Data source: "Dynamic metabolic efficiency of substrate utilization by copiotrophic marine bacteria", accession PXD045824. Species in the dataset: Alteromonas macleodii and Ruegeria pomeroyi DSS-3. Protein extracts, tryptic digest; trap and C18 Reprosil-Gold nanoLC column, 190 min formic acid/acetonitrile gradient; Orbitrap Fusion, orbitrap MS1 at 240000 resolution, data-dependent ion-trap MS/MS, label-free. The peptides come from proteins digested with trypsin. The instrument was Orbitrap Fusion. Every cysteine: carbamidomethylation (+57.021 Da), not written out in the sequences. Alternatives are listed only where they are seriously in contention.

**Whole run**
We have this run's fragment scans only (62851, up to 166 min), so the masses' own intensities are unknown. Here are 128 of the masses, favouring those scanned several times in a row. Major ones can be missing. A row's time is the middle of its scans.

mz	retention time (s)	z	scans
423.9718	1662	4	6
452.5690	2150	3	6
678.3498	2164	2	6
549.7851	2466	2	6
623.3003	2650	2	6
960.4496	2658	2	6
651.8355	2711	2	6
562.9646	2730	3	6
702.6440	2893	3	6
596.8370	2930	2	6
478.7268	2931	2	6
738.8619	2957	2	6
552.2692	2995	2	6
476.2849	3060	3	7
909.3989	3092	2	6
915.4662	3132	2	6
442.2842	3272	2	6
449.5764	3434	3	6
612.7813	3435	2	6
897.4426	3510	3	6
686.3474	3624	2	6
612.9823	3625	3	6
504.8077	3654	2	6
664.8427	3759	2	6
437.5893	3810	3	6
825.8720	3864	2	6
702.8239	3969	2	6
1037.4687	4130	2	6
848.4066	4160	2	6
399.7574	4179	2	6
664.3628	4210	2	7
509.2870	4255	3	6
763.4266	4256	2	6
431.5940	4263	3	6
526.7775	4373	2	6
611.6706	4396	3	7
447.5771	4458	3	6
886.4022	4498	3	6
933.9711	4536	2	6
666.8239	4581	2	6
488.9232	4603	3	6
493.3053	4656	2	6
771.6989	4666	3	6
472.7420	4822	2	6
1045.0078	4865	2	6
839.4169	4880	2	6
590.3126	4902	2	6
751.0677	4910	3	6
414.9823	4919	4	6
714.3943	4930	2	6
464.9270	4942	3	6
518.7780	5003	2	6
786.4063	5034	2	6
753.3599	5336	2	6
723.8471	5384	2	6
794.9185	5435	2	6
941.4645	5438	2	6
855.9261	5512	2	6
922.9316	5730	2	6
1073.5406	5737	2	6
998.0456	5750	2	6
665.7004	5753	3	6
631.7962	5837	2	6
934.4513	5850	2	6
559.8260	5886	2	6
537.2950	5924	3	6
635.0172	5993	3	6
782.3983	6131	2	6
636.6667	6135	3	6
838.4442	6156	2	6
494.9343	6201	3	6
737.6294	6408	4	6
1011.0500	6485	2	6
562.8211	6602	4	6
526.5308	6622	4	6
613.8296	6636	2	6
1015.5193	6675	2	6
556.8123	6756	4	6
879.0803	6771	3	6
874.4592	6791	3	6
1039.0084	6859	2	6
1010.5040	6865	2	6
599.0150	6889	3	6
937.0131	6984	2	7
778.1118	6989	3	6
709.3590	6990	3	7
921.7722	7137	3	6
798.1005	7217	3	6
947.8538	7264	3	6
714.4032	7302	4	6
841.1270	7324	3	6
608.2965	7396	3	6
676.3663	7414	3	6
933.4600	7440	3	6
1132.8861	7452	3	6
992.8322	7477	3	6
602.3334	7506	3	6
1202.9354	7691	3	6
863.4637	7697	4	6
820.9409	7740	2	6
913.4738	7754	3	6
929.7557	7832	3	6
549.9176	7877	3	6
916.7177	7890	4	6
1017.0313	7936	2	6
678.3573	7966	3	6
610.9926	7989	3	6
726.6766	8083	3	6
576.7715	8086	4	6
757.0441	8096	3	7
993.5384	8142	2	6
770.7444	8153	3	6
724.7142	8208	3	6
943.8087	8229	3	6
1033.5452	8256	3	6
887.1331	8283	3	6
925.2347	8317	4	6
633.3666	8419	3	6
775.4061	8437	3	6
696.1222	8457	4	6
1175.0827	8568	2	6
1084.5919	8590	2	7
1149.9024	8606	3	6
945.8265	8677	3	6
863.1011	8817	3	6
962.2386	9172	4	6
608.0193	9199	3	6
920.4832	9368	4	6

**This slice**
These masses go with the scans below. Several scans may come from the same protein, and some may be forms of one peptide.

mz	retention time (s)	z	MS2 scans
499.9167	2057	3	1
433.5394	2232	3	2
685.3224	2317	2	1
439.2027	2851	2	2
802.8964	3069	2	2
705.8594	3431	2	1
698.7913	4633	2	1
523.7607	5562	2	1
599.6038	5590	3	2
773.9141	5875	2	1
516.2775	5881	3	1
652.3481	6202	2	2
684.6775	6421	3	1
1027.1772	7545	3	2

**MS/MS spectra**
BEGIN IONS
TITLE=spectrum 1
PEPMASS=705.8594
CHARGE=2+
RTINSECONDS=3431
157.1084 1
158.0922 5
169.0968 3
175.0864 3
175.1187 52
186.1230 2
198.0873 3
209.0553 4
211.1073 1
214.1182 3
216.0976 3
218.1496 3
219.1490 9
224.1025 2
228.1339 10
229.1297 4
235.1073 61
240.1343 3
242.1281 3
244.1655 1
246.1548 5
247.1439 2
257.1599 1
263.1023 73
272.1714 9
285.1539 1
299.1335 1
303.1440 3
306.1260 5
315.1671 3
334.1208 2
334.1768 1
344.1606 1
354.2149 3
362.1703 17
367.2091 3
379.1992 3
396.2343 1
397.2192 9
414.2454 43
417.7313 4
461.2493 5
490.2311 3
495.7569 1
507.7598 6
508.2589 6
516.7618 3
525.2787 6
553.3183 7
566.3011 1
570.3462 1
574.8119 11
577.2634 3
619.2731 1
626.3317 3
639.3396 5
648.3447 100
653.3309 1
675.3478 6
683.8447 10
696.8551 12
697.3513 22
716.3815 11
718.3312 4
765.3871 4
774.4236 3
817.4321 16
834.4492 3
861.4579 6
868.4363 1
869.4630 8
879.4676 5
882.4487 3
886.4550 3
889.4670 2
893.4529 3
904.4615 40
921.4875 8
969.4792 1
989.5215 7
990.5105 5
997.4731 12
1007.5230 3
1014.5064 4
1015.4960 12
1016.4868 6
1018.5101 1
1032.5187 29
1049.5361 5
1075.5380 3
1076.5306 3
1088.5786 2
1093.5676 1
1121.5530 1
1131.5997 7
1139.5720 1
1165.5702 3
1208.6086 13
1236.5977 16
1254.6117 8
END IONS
Call: DFVQSTYRPAAR
Probability: 0.99
Other candidates: none
Protein: Metallo-beta-lactamase family protein (SPO0683, Q5LVL7)
Labelled peaks: {"y1": 175.1187, "y2": 246.1548, "y4": 414.2454, "y5": 570.3462, "y6++": 367.2091, "y7": 834.4492, "y7++": 417.7313, "y8": 921.4875, "y8++": 461.2493, "y9": 1049.5361, "y9++": 525.2787, "y10++": 574.8119, "y11++": 648.3447, "b2": 263.1023, "b3": 362.1703, "b4": 490.2311, "b5": 577.2634, "b8": 997.4731, "b10": 1165.5702, "b11": 1236.5977, "y1-H2O": 157.1084, "y1-NH3": 158.0922, "y2-NH3": 229.1297, "y4-H2O": 396.2343, "y4-NH3": 397.2192, "y5-NH3": 553.3183, "y6-NH3": 716.3815, "y7-NH3": 817.4321, "y8-NH3": 904.4615, "y9-NH3": 1032.5187, "y9-NH3++": 516.7618, "y10-NH3": 1131.5997, "y10-NH3++": 566.3011, "y11-H2O++": 639.3396, "b3-H2O": 344.1606, "a2": 235.1073, "a3": 334.1768, "a8": 969.4792, "a11": 1208.6086, "prec-H2O++": 696.8551, "prec-NH3++": 697.3513, "int(PA)": 169.0968, "int(QS-H2O)": 198.0873, "int(QS)": 216.0976, "int(FV-CO)": 219.1490, "int(VQ)": 228.1339, "int(PAA)": 240.1343, "int(FV)": 247.1439, "int(VQS)": 315.1671}

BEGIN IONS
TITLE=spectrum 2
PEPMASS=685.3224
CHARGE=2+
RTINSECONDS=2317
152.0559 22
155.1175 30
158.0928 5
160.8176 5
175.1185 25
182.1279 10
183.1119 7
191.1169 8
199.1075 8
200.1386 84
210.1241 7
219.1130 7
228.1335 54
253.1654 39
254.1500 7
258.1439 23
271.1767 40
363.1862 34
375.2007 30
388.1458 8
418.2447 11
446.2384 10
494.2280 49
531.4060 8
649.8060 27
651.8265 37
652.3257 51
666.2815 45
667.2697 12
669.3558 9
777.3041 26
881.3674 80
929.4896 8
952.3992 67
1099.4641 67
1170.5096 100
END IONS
Call: AKAFASQGDMSEK
Probability: 0.99
Other candidates: none
Protein: Metallo-beta-lactamase family protein (SPO0683, Q5LVL7)
Labelled peaks: {"y3": 363.1862, "y4": 494.2280, "y6": 666.2815, "y8": 881.3674, "y9": 952.3992, "y10": 1099.4641, "y11": 1170.5096, "y12++": 649.8060, "b2": 200.1386, "b3": 271.1767, "b4": 418.2447, "y2-H2O": 258.1439, "y7-NH3": 777.3041, "b2-H2O": 182.1279, "b2-NH3": 183.1119, "b3-H2O": 253.1654, "b3-NH3": 254.1500, "int(AF-CO)": 191.1169, "int(AF)": 219.1130, "int(SQGD)": 388.1458}

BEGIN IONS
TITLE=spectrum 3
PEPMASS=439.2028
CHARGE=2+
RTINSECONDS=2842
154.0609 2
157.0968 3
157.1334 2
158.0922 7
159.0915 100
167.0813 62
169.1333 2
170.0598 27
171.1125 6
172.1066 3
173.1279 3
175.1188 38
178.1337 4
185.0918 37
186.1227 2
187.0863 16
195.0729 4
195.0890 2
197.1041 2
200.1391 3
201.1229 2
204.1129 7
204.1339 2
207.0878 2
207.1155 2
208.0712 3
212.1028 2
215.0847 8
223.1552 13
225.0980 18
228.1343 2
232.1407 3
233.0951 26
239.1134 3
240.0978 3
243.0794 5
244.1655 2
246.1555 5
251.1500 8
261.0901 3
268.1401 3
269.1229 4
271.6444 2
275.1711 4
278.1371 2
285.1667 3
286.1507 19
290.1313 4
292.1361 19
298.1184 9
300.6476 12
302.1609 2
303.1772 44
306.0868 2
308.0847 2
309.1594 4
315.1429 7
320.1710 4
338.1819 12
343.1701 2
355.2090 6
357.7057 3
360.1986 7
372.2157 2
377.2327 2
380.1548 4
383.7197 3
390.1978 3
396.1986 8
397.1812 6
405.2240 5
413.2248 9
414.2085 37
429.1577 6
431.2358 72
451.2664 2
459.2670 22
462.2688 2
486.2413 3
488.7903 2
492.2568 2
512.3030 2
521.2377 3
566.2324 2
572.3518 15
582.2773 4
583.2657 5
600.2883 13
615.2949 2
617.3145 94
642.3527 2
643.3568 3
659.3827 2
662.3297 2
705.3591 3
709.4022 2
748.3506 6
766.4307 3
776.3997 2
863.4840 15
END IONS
Call: unknown
A peptide near this m/z would explain some peaks: ISHIPGHIVQGR (3+, m/z 438.59): y1 175.1188, b2 201.1229, y2 232.1407, b3 338.1819, y3 360.1986, b4 451.2664, y4 459.2670, y5 572.3518, y7 766.4307, y8 863.4840

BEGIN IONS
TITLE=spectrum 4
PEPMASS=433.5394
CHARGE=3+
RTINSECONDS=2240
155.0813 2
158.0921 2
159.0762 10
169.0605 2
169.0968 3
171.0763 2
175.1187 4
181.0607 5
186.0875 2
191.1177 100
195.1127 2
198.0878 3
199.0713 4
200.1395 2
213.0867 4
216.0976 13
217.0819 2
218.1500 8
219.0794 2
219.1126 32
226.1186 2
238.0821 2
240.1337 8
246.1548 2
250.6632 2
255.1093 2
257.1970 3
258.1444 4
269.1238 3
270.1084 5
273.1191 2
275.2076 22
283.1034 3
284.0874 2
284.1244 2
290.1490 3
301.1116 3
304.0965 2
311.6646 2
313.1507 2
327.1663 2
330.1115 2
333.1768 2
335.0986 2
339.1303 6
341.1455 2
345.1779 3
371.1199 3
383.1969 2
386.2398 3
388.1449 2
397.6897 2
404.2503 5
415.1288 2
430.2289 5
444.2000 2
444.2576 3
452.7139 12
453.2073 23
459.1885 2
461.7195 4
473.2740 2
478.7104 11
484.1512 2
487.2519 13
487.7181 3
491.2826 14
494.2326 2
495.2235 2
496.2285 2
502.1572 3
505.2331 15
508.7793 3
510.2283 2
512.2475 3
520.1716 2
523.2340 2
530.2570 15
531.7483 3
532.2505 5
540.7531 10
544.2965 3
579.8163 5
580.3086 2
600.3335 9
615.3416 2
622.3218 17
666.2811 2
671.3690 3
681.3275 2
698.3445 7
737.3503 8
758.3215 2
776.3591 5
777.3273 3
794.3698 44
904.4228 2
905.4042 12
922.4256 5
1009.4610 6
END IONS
Call: AFASQGDMSEKK
Probability: 0.99
Other candidates: none
Protein: Metallo-beta-lactamase family protein (SPO0683, Q5LVL7)
Labelled peaks: {"y2": 275.2076, "y3": 404.2503, "y4": 491.2826, "y5": 622.3218, "y5++": 311.6646, "y6": 737.3503, "y7": 794.3698, "y7++": 397.6897, "y8": 922.4256, "y8++": 461.7195, "y9": 1009.4610, "y10++": 540.7531, "b2": 219.1126, "b3": 290.1490, "y2-H2O": 257.1970, "y3-H2O": 386.2398, "y4-H2O": 473.2740, "y7-H2O": 776.3591, "y8-H2O": 904.4228, "y8-NH3": 905.4042, "y8-H2O++": 452.7139, "y8-NH3++": 453.2073, "y9-H2O++": 496.2285, "y10-H2O++": 531.7483, "a2": 191.1177, "int(QG-CO)": 158.0921, "int(AS)": 159.0762, "int(QG)": 186.0875, "int(SQ-H2O)": 198.0878, "int(SE-H2O)": 199.0713, "int(SQ)": 216.0976, "int(SE)": 217.0819, "int(MS)": 219.0794, "int(EK-H2O)": 240.1337, "int(SQG-H2O)": 255.1093, "int(EK)": 258.1444, "int(SQG)": 273.1191, "int(QGD)": 301.1116, "int(GDM)": 304.0965, "int(SEK-H2O)": 327.1663, "int(SEK)": 345.1779, "int(SQGD)": 388.1449}
Probable second peptide in the scan: KNGTEPALGPDAK (3+, m/z 433.23): y2 218.1500, y3 333.1768, y4 430.2289, y5 487.2519, b5 530.2570, y6 600.3335, y7 671.3690, b7 698.3445

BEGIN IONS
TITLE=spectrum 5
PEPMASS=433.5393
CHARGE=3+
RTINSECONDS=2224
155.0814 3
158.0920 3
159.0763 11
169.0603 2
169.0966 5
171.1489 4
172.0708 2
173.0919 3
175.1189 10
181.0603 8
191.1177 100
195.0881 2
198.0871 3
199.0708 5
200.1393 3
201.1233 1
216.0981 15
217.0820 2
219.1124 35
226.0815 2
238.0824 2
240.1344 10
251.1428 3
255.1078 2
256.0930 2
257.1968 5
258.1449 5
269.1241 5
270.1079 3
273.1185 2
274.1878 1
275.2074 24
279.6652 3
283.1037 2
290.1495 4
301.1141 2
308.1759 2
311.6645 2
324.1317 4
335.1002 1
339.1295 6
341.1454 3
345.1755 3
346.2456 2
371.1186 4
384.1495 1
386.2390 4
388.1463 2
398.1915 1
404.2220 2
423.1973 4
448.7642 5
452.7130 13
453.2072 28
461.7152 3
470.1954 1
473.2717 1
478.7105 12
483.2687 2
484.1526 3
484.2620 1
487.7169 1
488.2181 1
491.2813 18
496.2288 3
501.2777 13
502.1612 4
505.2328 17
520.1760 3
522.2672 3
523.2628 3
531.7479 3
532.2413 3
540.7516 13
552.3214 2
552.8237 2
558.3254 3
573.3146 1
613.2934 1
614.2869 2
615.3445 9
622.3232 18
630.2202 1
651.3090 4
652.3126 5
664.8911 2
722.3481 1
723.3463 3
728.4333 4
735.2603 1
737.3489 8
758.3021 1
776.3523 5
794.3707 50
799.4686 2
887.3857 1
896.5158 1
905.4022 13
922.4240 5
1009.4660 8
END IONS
The same precursor as scan 4 and at about the same time. Shared peaks include scan 4's y5, y5++, y6, y7, y8, y8++, y9 and y10++.
Call: AFASQGDMSEKK
Probability: 0.99
Other candidates: none
Protein: Metallo-beta-lactamase family protein (SPO0683, Q5LVL7)
Labelled peaks: {"y2": 275.2074, "y4": 491.2813, "y5": 622.3232, "y5++": 311.6645, "y6": 737.3489, "y7": 794.3707, "y8": 922.4240, "y8++": 461.7152, "y9": 1009.4660, "y10++": 540.7516, "y11++": 614.2869, "b2": 219.1124, "b3": 290.1495, "y2-H2O": 257.1968, "y3-H2O": 386.2390, "y4-H2O": 473.2717, "y7-H2O": 776.3523, "y8-NH3": 905.4022, "y8-H2O++": 452.7130, "y8-NH3++": 453.2072, "y9-H2O++": 496.2288, "y10-H2O++": 531.7479, "y10-NH3++": 532.2413, "b5-NH3": 488.2181, "a2": 191.1177, "int(AS)": 159.0763, "int(SQ-H2O)": 198.0871, "int(SE-H2O)": 199.0708, "int(SQ)": 216.0981, "int(SE)": 217.0820, "int(EK-H2O)": 240.1344, "int(SQG-H2O)": 255.1078, "int(EK)": 258.1449, "int(SQG)": 273.1185, "int(QGD)": 301.1141, "int(SEK)": 345.1755, "int(SQGD)": 388.1463}

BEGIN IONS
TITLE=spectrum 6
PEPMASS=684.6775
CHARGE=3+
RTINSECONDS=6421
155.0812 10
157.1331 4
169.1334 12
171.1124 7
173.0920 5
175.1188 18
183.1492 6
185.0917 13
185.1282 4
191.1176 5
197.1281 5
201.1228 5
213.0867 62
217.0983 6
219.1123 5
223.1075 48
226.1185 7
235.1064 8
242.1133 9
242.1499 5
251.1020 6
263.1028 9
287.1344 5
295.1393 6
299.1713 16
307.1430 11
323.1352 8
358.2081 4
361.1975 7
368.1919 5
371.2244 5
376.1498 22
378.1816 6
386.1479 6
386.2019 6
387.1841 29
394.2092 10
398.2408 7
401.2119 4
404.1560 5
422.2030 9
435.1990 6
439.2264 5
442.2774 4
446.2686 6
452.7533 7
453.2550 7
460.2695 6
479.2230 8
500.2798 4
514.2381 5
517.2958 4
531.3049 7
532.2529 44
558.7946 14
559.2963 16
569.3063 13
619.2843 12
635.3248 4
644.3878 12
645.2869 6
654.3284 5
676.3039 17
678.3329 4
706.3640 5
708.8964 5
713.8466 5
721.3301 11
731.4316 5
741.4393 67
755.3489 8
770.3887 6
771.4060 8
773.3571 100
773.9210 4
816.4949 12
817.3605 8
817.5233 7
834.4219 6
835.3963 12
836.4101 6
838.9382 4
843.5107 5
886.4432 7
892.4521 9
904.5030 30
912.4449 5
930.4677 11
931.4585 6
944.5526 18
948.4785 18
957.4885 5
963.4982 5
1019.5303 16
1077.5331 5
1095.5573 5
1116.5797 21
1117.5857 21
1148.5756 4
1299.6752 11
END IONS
Call: ATGGVAGGTYLFALPGSPGACK
Probability: 0.99
Other candidates: none
Protein: Molybdenum cofactor biosynthesis protein B (SPO0291, Q5LX71)
Labelled peaks: {"y2": 307.1430, "y3": 378.1816, "y4": 435.1990, "y5": 532.2529, "y6": 619.2843, "y7": 676.3039, "y8": 773.3571, "y8++": 387.1841, "y9": 886.4432, "y10": 957.4885, "b2": 173.0920, "b4": 287.1344, "b5": 386.2019, "b10": 835.3963, "b11": 948.4785, "b12": 1095.5573, "y8-H2O": 755.3489, "y20-H2O++": 931.4585, "b2-H2O": 155.0812, "b5-H2O": 368.1919, "b6-H2O": 439.2264, "b9-H2O": 654.3284, "b11-H2O": 930.4677, "b12-H2O": 1077.5331, "b13-H2O": 1148.5756, "a5": 358.2081, "int(PGA)": 226.1185, "int(PGS)": 242.1133, "int(PGAC)": 386.1479}

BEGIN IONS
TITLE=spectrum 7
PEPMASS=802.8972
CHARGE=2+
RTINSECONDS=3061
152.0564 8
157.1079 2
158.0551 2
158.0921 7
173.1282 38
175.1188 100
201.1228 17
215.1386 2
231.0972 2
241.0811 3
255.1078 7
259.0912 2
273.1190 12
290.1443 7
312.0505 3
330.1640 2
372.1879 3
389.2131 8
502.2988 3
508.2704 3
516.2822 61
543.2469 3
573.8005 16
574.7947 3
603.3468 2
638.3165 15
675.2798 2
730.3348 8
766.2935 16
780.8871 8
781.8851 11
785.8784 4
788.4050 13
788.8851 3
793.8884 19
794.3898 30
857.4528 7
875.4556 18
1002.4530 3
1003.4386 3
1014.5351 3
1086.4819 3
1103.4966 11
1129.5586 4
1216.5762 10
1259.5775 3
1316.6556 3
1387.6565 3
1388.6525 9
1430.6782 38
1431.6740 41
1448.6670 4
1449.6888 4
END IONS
Call: SIEEDRSGQTLVDR
Probability: 0.99
Other candidates: none
Protein: Molybdenum cofactor biosynthesis protein B (SPO0291, Q5LX71)
Labelled peaks: {"y1": 175.1188, "y2": 290.1443, "y3": 389.2131, "y4": 502.2988, "y5": 603.3468, "y8": 875.4556, "y9++": 516.2822, "y10++": 573.8005, "y11++": 638.3165, "b2": 201.1228, "b3": 330.1640, "b6": 730.3348, "b9": 1002.4530, "b10": 1103.4966, "b11": 1216.5762, "b13": 1430.6782, "y1-H2O": 157.1079, "y1-NH3": 158.0921, "y2-NH3": 273.1190, "y3-NH3": 372.1879, "y8-H2O": 857.4528, "y9-NH3": 1014.5351, "y10-NH3": 1129.5586, "y12-NH3": 1387.6565, "b10-H2O++": 543.2469, "a2": 173.1282, "prec-H2O++": 793.8884, "prec-NH3++": 794.3898, "int(TL)": 215.1386, "int(EE-CO)": 231.0972, "int(EE-H2O)": 241.0811, "int(EE)": 259.0912, "b13 iso1": 1431.6740}

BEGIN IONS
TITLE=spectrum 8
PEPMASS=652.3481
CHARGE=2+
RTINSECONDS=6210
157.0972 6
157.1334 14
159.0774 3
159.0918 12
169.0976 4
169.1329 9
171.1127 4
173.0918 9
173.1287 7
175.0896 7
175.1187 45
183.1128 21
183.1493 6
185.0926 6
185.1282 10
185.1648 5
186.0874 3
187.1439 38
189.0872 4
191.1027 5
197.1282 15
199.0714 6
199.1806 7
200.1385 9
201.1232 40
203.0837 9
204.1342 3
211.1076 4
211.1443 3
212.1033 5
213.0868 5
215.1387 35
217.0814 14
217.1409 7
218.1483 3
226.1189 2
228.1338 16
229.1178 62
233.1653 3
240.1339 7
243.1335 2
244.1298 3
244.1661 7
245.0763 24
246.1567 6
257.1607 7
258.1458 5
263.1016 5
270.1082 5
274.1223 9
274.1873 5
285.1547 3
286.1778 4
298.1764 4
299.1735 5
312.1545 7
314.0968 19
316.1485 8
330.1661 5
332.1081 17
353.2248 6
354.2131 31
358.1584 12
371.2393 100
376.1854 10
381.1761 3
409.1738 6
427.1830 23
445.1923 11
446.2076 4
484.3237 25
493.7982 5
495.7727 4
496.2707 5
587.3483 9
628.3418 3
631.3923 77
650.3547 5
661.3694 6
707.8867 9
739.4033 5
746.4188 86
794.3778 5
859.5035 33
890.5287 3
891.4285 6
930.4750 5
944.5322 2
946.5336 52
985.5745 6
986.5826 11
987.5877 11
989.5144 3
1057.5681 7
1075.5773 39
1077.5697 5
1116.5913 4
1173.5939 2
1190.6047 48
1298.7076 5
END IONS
Call: IDESLDFIPVR
Probability: 0.99
Other candidates: none
Protein: Molybdenum cofactor biosynthesis protein B (SPO0291, Q5LX71)
Labelled peaks: {"y1": 175.1187, "y2": 274.1873, "y3": 371.2393, "y4": 484.3237, "y5": 631.3923, "y6": 746.4188, "y7": 859.5035, "y8": 946.5336, "y9": 1075.5773, "y10": 1190.6047, "b2": 229.1178, "b3": 358.1584, "b4": 445.1923, "y2-NH3": 257.1607, "y3-NH3": 354.2131, "y9-H2O": 1057.5681, "b2-H2O": 211.1076, "b4-H2O": 427.1830, "a2": 201.1232, "a3": 330.1661, "int(PV-CO)": 169.1329, "int(IP-CO)": 183.1493, "int(ES-CO)": 189.0872, "int(PV)": 197.1282, "int(ES-H2O)": 199.0714, "int(IP)": 211.1443, "int(ES)": 217.0814, "int(DE)": 245.0763, "int(DF)": 263.1016, "int(DES-H2O)": 314.0968, "int(SLD)": 316.1485, "int(DES)": 332.1081, "int(LDF)": 376.1854}

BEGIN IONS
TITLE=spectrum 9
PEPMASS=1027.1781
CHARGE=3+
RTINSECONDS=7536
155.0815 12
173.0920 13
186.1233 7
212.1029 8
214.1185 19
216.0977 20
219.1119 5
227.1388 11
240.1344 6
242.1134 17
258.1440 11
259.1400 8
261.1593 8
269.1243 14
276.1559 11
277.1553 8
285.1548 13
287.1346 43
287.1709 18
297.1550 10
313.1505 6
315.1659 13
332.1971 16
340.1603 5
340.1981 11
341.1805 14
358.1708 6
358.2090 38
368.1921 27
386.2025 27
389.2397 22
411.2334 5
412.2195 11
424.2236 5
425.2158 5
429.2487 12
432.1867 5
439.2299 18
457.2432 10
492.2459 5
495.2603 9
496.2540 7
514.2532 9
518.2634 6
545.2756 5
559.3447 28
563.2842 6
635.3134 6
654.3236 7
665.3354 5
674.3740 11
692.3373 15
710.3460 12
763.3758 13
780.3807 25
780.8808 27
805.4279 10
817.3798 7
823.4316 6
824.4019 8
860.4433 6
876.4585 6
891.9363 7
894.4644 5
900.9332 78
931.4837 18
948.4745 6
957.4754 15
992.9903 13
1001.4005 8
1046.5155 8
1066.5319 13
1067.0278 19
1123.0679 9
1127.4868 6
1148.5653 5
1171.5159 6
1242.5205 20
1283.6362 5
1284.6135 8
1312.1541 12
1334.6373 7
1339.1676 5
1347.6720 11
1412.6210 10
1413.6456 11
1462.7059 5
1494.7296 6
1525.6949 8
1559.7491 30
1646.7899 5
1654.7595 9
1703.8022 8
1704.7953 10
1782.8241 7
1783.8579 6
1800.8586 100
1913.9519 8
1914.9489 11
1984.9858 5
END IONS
Compared with scan 6, this peptide measures about 1027.50 Da heavier. Shared peaks include that scan's b2, b4, b5 and b11. Moved by the same mass: scan 6's y2 to 1334.6373 (y11 here), y4 to 1462.7059 (y13 here), y5 to 1559.7491 (y14 here), y6 to 1646.7899 (y15 here), y7 to 1703.8022 (y16 here).
Call: ATGGVAGGTYLFALPGSPGACKDAWDGILEK
Probability: 0.99
Other candidates: none
Protein: Molybdenum cofactor biosynthesis protein B (SPO0291, Q5LX71)
Labelled peaks: {"y2": 276.1559, "y3": 389.2397, "y5": 559.3447, "y6": 674.3740, "y7": 860.4433, "y8": 931.4837, "y9": 1046.5155, "y11": 1334.6373, "y13": 1462.7059, "y14": 1559.7491, "y14++": 780.3807, "y15": 1646.7899, "y16": 1703.8022, "y17": 1800.8586, "y17++": 900.9332, "y18": 1913.9519, "y18++": 957.4754, "y19": 1984.9858, "y19++": 992.9903, "y20++": 1066.5319, "y21++": 1123.0679, "y24++": 1283.6362, "y25++": 1312.1541, "y26++": 1347.6720, "b2": 173.0920, "b4": 287.1346, "b5": 386.2025, "b6": 457.2432, "b7": 514.2532, "b11": 948.4745, "y2-H2O": 258.1440, "y17-H2O": 1782.8241, "y17-NH3": 1783.8579, "y17-H2O++": 891.9363, "y26-NH3++": 1339.1676, "b2-H2O": 155.0815, "b3-H2O": 212.1029, "b4-H2O": 269.1243, "b5-H2O": 368.1921, "b6-H2O": 439.2299, "b7-H2O": 496.2540, "b9-H2O": 654.3236, "b10-H2O": 817.3798, "b13-H2O": 1148.5653, "a4": 259.1400, "a5": 358.2090, "a6": 429.2487, "int(GGV)": 214.1185, "int(TGG)": 216.0977, "int(FA)": 219.1119, "int(PGS)": 242.1134, "int(LF)": 261.1593, "int(YL)": 277.1553, "int(GGVA)": 285.1548, "int(SPGA)": 313.1505, "int(KDA)": 315.1659, "int(LFA)": 332.1971, "int(YLF)": 424.2236, "int(YLFA)": 495.2603, "y14++ iso1": 780.8808, "y20++ iso1": 1067.0278, "y16 iso1": 1704.7953, "y18 iso1": 1914.9489}

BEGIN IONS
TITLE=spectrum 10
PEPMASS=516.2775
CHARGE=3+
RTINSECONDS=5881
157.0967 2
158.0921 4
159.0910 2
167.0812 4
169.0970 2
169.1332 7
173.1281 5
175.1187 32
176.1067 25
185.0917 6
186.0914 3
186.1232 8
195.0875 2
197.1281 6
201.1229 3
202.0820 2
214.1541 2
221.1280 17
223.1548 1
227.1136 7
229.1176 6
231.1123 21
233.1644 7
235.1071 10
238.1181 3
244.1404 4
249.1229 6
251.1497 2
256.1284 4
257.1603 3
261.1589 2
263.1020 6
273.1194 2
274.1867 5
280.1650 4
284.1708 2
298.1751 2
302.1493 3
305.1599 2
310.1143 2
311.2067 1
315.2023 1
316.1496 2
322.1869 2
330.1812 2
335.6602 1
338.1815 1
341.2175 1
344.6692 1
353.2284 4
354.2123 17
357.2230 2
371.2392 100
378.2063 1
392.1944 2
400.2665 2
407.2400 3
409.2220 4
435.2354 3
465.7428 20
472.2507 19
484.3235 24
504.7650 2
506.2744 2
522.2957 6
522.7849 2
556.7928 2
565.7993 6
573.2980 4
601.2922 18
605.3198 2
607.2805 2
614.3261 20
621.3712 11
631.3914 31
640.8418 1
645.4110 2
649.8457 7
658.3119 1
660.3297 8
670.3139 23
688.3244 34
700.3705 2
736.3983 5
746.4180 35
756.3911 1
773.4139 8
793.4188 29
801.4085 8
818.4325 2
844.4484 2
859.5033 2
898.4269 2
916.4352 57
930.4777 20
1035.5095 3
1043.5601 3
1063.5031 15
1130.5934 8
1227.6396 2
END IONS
Against scan 8, the neutral mass is about 243.13 Da heavier. Shared peaks include scan 8's y1, y2, y3, y4, y5, y6 and y7. Moved by the same mass: scan 8's b2 to 472.2507 (b4 here), b3 to 601.2922 (b5 here), b4 to 688.3244 (b6 here).
Call: SRIDESLDFIPVR
Probability: 0.99
Other candidates: none
Protein: Molybdenum cofactor biosynthesis protein B (SPO0291, Q5LX71)
Labelled peaks: {"y1": 175.1187, "y2": 274.1867, "y3": 371.2392, "y3++": 186.1232, "y4": 484.3235, "y5": 631.3914, "y6": 746.4180, "y7": 859.5033, "y11+++": 435.2354, "b2": 244.1404, "b3": 357.2230, "b4": 472.2507, "b5": 601.2922, "b6": 688.3244, "b6++": 344.6692, "b7": 801.4085, "b8": 916.4352, "b9": 1063.5031, "y1-NH3": 158.0921, "y2-NH3": 257.1603, "y3-H2O": 353.2284, "y3-NH3": 354.2123, "b2-NH3": 227.1136, "b6-H2O": 670.3139, "b6-H2O++": 335.6602, "b8-H2O": 898.4269, "a5": 573.2980, "a6": 660.3297, "a7": 773.4139, "a9": 1035.5095, "int(PV-CO)": 169.1332, "int(SL-CO)": 173.1281, "int(PV)": 197.1281, "int(SL)": 201.1229, "int(ID)": 229.1176, "int(FI-CO)": 233.1644, "int(DF-CO)": 235.1071, "int(FI)": 261.1589, "int(DF)": 263.1020, "int(SLD)": 316.1496}
Probable second peptide in the scan: FTAPSLHGDVLSFR (3+, m/z 516.27): b2 249.1229, y2 322.1869, y3 409.2220, y5 621.3712, y6 736.3983, y7 793.4188, y8 930.4777, y9 1043.5601, y10 1130.5934, y11 1227.6396

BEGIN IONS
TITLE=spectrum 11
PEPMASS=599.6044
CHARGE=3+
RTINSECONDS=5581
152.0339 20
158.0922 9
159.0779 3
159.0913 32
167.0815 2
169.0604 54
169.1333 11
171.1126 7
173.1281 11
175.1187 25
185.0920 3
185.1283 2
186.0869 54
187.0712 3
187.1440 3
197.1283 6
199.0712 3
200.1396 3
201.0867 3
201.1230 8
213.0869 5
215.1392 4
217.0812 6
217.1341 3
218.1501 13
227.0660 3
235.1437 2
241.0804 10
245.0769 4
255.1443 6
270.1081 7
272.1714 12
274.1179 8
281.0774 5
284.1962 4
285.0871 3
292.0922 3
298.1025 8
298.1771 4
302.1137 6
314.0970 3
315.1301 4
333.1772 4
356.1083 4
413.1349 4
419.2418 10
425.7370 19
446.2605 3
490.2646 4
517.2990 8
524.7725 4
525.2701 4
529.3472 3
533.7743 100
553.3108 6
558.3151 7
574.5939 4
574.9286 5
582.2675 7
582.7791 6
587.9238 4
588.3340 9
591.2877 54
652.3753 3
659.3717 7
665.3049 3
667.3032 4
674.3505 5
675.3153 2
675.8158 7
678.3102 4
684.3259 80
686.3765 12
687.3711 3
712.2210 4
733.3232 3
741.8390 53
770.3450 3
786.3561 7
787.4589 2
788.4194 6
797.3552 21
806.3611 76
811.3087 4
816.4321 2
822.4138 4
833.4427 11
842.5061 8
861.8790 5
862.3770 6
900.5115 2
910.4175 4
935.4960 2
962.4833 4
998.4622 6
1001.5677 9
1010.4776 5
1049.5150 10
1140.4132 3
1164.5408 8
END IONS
Call: GQEDWDSEFQRFPR
Probability: 0.99
Other candidates: none
Protein: Metallo-beta-lactamase family protein (SPO0683, Q5LVL7)
Labelled peaks: {"y1": 175.1187, "y2": 272.1714, "y3": 419.2418, "y6++": 425.7370, "y8++": 533.7743, "y9++": 591.2877, "y10++": 684.3259, "y11++": 741.8390, "y12++": 806.3611, "b2": 186.0869, "b3": 315.1301, "y2-NH3": 255.1443, "y4-NH3": 558.3151, "y5-NH3": 686.3765, "y6-NH3": 833.4427, "y7-NH3": 962.4833, "y8-NH3": 1049.5150, "y8-H2O++": 524.7725, "y9-NH3": 1164.5408, "y9-NH3++": 582.7791, "y10-H2O++": 675.3153, "y10-NH3++": 675.8158, "y11-NH3++": 733.3232, "y12-H2O++": 797.3552, "y13-NH3++": 861.8790, "b2-NH3": 169.0604, "b3-NH3": 298.1025, "a2": 158.0922, "int(SE-H2O)": 199.0712, "int(SE)": 217.0812, "int(ED-H2O)": 227.0660, "int(ED)": 245.0769, "int(DW-CO)": 274.1179, "int(DW)": 302.1137, "immonium W": 159.0913, "y8-H2O++ iso1": 525.2701, "y13-NH3++ iso1": 862.3770}

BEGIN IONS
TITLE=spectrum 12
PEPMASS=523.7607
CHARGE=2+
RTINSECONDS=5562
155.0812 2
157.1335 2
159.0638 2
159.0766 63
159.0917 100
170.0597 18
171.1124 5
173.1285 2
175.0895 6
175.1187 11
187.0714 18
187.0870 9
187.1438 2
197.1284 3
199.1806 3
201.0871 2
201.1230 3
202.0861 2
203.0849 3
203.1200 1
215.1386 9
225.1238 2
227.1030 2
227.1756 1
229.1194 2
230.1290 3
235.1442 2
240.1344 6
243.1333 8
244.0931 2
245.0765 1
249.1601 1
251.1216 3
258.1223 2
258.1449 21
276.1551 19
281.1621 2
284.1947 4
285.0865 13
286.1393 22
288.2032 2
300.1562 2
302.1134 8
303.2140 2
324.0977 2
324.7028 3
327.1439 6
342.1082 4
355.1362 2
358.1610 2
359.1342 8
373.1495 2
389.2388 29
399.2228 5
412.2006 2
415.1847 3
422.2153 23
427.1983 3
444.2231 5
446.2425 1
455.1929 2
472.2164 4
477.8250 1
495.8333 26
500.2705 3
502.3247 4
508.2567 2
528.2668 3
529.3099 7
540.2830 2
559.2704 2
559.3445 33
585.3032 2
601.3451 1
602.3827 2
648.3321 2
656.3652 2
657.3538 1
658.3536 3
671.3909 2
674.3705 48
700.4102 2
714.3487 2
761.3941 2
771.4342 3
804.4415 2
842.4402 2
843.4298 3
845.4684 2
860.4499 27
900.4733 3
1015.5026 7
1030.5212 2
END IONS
Compared with scan 9, the neutral mass is about 2033.01 Da lighter. Shared peaks include that scan's y2, y3, y5, y6 and y7.
Call: DAWDGILEK
Probability: 0.99
Other candidates: none
Protein: Molybdenum cofactor biosynthesis protein B (SPO0291, Q5LX71)
Labelled peaks: {"y2": 276.1551, "y3": 389.2388, "y4": 502.3247, "y5": 559.3445, "y6": 674.3705, "y7": 860.4499, "b2": 187.0714, "b3": 373.1495, "y2-H2O": 258.1449, "y6-H2O": 656.3652, "y7-H2O": 842.4402, "y7-NH3": 843.4298, "y7-NH3++": 422.2153, "b3-H2O": 355.1362, "a2": 159.0766, "int(GI)": 171.1124, "int(IL-CO)": 199.1806, "int(LE-CO)": 215.1386, "int(LE-H2O)": 225.1238, "int(IL)": 227.1756, "int(AW-CO)": 230.1290, "int(LE)": 243.1333, "int(AW)": 258.1223, "int(GIL)": 284.1947, "int(DGI)": 286.1393, "int(WD)": 302.1134, "int(WDG)": 359.1342, "int(DGIL)": 399.2228, "int(WDGI)": 472.2164, "immonium W": 159.0917}

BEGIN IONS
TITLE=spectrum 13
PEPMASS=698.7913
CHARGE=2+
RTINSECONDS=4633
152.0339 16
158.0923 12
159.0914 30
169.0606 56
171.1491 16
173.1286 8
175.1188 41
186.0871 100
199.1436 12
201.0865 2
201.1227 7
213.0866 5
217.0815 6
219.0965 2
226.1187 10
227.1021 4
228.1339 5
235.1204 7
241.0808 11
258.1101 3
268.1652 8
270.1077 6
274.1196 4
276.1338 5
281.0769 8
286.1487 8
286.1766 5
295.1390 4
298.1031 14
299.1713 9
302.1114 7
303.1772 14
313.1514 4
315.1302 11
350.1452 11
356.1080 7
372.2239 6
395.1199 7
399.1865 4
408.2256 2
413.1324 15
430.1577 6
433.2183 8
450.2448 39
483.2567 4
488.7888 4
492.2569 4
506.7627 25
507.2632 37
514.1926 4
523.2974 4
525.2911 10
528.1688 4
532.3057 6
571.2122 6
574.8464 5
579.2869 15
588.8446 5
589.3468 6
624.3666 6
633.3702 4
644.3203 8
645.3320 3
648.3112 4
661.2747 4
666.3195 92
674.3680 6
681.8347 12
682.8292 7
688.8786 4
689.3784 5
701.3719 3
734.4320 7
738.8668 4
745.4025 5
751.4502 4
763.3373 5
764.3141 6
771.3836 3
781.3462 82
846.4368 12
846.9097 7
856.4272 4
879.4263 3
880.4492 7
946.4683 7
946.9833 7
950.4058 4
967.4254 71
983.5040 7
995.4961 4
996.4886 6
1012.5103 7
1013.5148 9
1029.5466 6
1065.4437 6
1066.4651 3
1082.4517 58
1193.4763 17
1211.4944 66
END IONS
Relative to scan 11, this peptide measures about 400.22 Da lighter. Recurring here: scan 11's b2, b3 and y1.
Call: GQEDWDSEFQR
Probability: 0.99
Other candidates: none
Protein: Metallo-beta-lactamase family protein (SPO0683, Q5LVL7)
Labelled peaks: {"y1": 175.1188, "y2": 303.1772, "y3": 450.2448, "y4": 579.2869, "y5": 666.3195, "y6": 781.3462, "y7": 967.4254, "y8": 1082.4517, "y9": 1211.4944, "b2": 186.0871, "b3": 315.1302, "b4": 430.1577, "y2-NH3": 286.1487, "y3-NH3": 433.2183, "y5-H2O": 648.3112, "y6-H2O": 763.3373, "y6-NH3": 764.3141, "y7-NH3": 950.4058, "y9-H2O": 1193.4763, "y10-H2O++": 661.2747, "b2-NH3": 169.0606, "b3-NH3": 298.1031, "b4-NH3": 413.1324, "a2": 158.0923, "int(SE)": 217.0815, "int(QE)": 258.1101, "int(DW-CO)": 274.1196, "int(FQ)": 276.1338, "int(DW)": 302.1114, "immonium W": 159.0914}

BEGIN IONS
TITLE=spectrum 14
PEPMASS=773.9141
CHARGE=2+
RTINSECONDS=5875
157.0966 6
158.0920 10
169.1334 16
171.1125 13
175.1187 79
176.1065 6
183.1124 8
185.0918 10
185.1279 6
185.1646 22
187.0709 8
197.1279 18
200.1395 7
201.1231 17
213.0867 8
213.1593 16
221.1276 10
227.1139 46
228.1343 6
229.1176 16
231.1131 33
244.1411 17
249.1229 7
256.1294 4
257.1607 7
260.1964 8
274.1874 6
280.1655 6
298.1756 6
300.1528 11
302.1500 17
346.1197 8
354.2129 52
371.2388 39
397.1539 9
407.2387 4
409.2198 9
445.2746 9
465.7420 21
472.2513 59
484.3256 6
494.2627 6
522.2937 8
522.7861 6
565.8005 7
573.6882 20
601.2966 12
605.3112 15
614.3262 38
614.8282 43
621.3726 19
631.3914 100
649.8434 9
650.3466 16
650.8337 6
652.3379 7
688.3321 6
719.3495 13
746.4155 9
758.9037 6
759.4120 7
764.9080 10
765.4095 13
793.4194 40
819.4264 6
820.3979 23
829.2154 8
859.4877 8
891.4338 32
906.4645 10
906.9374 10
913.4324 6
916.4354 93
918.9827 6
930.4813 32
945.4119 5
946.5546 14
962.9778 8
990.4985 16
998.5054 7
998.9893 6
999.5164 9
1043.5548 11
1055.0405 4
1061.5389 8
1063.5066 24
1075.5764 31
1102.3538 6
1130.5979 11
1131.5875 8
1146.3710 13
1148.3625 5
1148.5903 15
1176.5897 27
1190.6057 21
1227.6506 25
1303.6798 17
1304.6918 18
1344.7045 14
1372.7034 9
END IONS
Same neutral mass as scan 10, at another charge and at about the same time. Shared peaks include scan 10's b8, b9, y1, y2, y3, y4, y5 and y6.
Call: SRIDESLDFIPVR
Probability: 0.99
Other candidates: none
Protein: Molybdenum cofactor biosynthesis protein B (SPO0291, Q5LX71)
Labelled peaks: {"y1": 175.1187, "y2": 274.1874, "y3": 371.2388, "y4": 484.3256, "y5": 631.3914, "y6": 746.4155, "y9": 1075.5764, "y10": 1190.6057, "y11": 1303.6798, "y11++": 652.3379, "b2": 244.1411, "b4": 472.2513, "b5": 601.2966, "b6": 688.3321, "b8": 916.4354, "b9": 1063.5066, "b10": 1176.5897, "b12": 1372.7034, "y1-NH3": 158.0920, "y2-NH3": 257.1607, "y3-NH3": 354.2129, "b2-NH3": 227.1139, "a10": 1148.5903, "prec-H2O++": 764.9080, "prec-NH3++": 765.4095, "int(PV-CO)": 169.1334, "int(SL-H2O)": 183.1124, "int(PV)": 197.1279, "int(SL)": 201.1231, "int(ID)": 229.1176, "y11 iso1": 1304.6918}

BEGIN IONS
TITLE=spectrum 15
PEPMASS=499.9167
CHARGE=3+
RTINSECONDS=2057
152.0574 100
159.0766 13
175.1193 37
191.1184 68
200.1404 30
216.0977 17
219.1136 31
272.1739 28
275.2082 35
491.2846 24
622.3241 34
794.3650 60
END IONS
Against scan 2, the neutral mass is about 128.10 Da heavier. The peaks in common include scan 2's b2. Shifted by that mass: scan 2's y3 to 491.2846 (y4 here), y4 to 622.3241 (y5 here), y6 to 794.3650 (y7 here).
Call: AKAFASQGDMSEKK
Probability: 0.90
Other candidates: none
Protein: Metallo-beta-lactamase family protein (SPO0683, Q5LVL7)
Labelled peaks: {"y2": 275.2082, "y4": 491.2846, "y5": 622.3241, "y7": 794.3650, "b2": 200.1404}

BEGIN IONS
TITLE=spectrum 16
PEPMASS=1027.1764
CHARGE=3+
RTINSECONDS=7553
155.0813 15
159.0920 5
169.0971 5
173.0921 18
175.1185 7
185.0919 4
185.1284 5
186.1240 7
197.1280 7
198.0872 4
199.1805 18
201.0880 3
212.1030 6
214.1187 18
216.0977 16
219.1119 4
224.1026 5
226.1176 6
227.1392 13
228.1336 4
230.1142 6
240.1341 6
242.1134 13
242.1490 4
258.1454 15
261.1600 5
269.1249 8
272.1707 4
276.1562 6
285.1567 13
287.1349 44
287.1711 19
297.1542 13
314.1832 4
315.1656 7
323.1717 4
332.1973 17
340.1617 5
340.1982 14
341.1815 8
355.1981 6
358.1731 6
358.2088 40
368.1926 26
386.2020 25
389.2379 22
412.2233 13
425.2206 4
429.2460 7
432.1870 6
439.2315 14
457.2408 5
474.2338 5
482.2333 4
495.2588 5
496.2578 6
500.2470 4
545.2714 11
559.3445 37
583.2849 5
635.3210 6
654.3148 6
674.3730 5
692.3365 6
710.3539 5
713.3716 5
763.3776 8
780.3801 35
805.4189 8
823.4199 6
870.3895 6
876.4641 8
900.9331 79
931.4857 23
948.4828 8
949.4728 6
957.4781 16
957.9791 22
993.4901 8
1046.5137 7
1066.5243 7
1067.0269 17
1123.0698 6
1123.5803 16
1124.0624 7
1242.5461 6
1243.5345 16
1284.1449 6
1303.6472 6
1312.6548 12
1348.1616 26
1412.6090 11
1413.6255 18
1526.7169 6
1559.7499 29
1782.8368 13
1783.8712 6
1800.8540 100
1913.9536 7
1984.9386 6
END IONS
Same precursor as scan 9 and at about the same time. The peaks in common include scan 9's y14, y14++, y17, y17++, y18, y18++, y20++ and y21++.
Call: ATGGVAGGTYLFALPGSPGACKDAWDGILEK
Probability: 0.99
Other candidates: none
Protein: Molybdenum cofactor biosynthesis protein B (SPO0291, Q5LX71)
Labelled peaks: {"y2": 276.1562, "y3": 389.2379, "y5": 559.3445, "y6": 674.3730, "y8": 931.4857, "y9": 1046.5137, "y14": 1559.7499, "y14++": 780.3801, "y17": 1800.8540, "y17++": 900.9331, "y18": 1913.9536, "y18++": 957.4781, "y20++": 1066.5243, "y21++": 1123.0698, "b2": 173.0921, "b3": 230.1142, "b4": 287.1349, "b5": 386.2020, "b6": 457.2408, "b11": 948.4828, "y2-H2O": 258.1454, "y17-H2O": 1782.8368, "y25-NH3++": 1303.6472, "b2-H2O": 155.0813, "b3-H2O": 212.1030, "b4-H2O": 269.1249, "b5-H2O": 368.1926, "b6-H2O": 439.2315, "b7-H2O": 496.2578, "b9-H2O": 654.3148, "a5": 358.2088, "a6": 429.2460, "int(SP)": 185.0919, "int(AL)": 185.1284, "int(TGG-H2O)": 198.0872, "int(GGV)": 214.1187, "int(TGG)": 216.0977, "int(FA)": 219.1119, "int(PGS-H2O)": 224.1026, "int(PGA)": 226.1176, "int(GVA)": 228.1336, "int(PGS)": 242.1134, "int(LF)": 261.1600, "int(GGVA)": 285.1567, "int(KDA)": 315.1656, "int(LFA)": 332.1973, "int(LPGS)": 355.1981, "int(YLFA)": 495.2588, "immonium W": 159.0920, "y18++ iso1": 957.9791, "y20++ iso1": 1067.0269, "y21++ iso1": 1123.5803}

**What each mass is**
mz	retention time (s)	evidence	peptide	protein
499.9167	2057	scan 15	AKAFASQGDMSEKK	Metallo-beta-lactamase family protein (Q5LVL7)
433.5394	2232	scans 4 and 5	AFASQGDMSEKK	Metallo-beta-lactamase family protein (Q5LVL7)
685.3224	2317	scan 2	AKAFASQGDMSEK	Metallo-beta-lactamase family protein (Q5LVL7)
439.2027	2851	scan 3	no label	-
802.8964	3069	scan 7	SIEEDRSGQTLVDR	Molybdenum cofactor biosynthesis protein B (Q5LX71)
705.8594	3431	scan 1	DFVQSTYRPAAR	Metallo-beta-lactamase family protein (Q5LVL7)
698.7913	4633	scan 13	GQEDWDSEFQR	Metallo-beta-lactamase family protein (Q5LVL7)
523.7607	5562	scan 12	DAWDGILEK	Molybdenum cofactor biosynthesis protein B (Q5LX71)
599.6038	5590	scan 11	GQEDWDSEFQRFPR	Metallo-beta-lactamase family protein (Q5LVL7)
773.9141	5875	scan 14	SRIDESLDFIPVR	Molybdenum cofactor biosynthesis protein B (Q5LX71)
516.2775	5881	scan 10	SRIDESLDFIPVR	Molybdenum cofactor biosynthesis protein B (Q5LX71)
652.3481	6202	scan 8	IDESLDFIPVR	Molybdenum cofactor biosynthesis protein B (Q5LX71)
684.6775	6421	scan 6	ATGGVAGGTYLFALPGSPGACK	Molybdenum cofactor biosynthesis protein B (Q5LX71)
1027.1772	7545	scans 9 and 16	ATGGVAGGTYLFALPGSPGACKDAWDGILEK	Molybdenum cofactor biosynthesis protein B (Q5LX71)

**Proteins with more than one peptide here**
- Scans 1, 2, 4, 5, 11, 13 and 15: 6 peptides of Metallo-beta-lactamase family protein (SPO0683, Q5LVL7). These scans cover residues 2-15, 110-123 and 238-249 of its 316 residues.
- Scans 6, 7, 8, 9, 10, 12, 14 and 16: 6 peptides of Molybdenum cofactor biosynthesis protein B (SPO0291, Q5LX71). These scans cover residues 2-14, 25-38 and 125-155 of its 180 residues.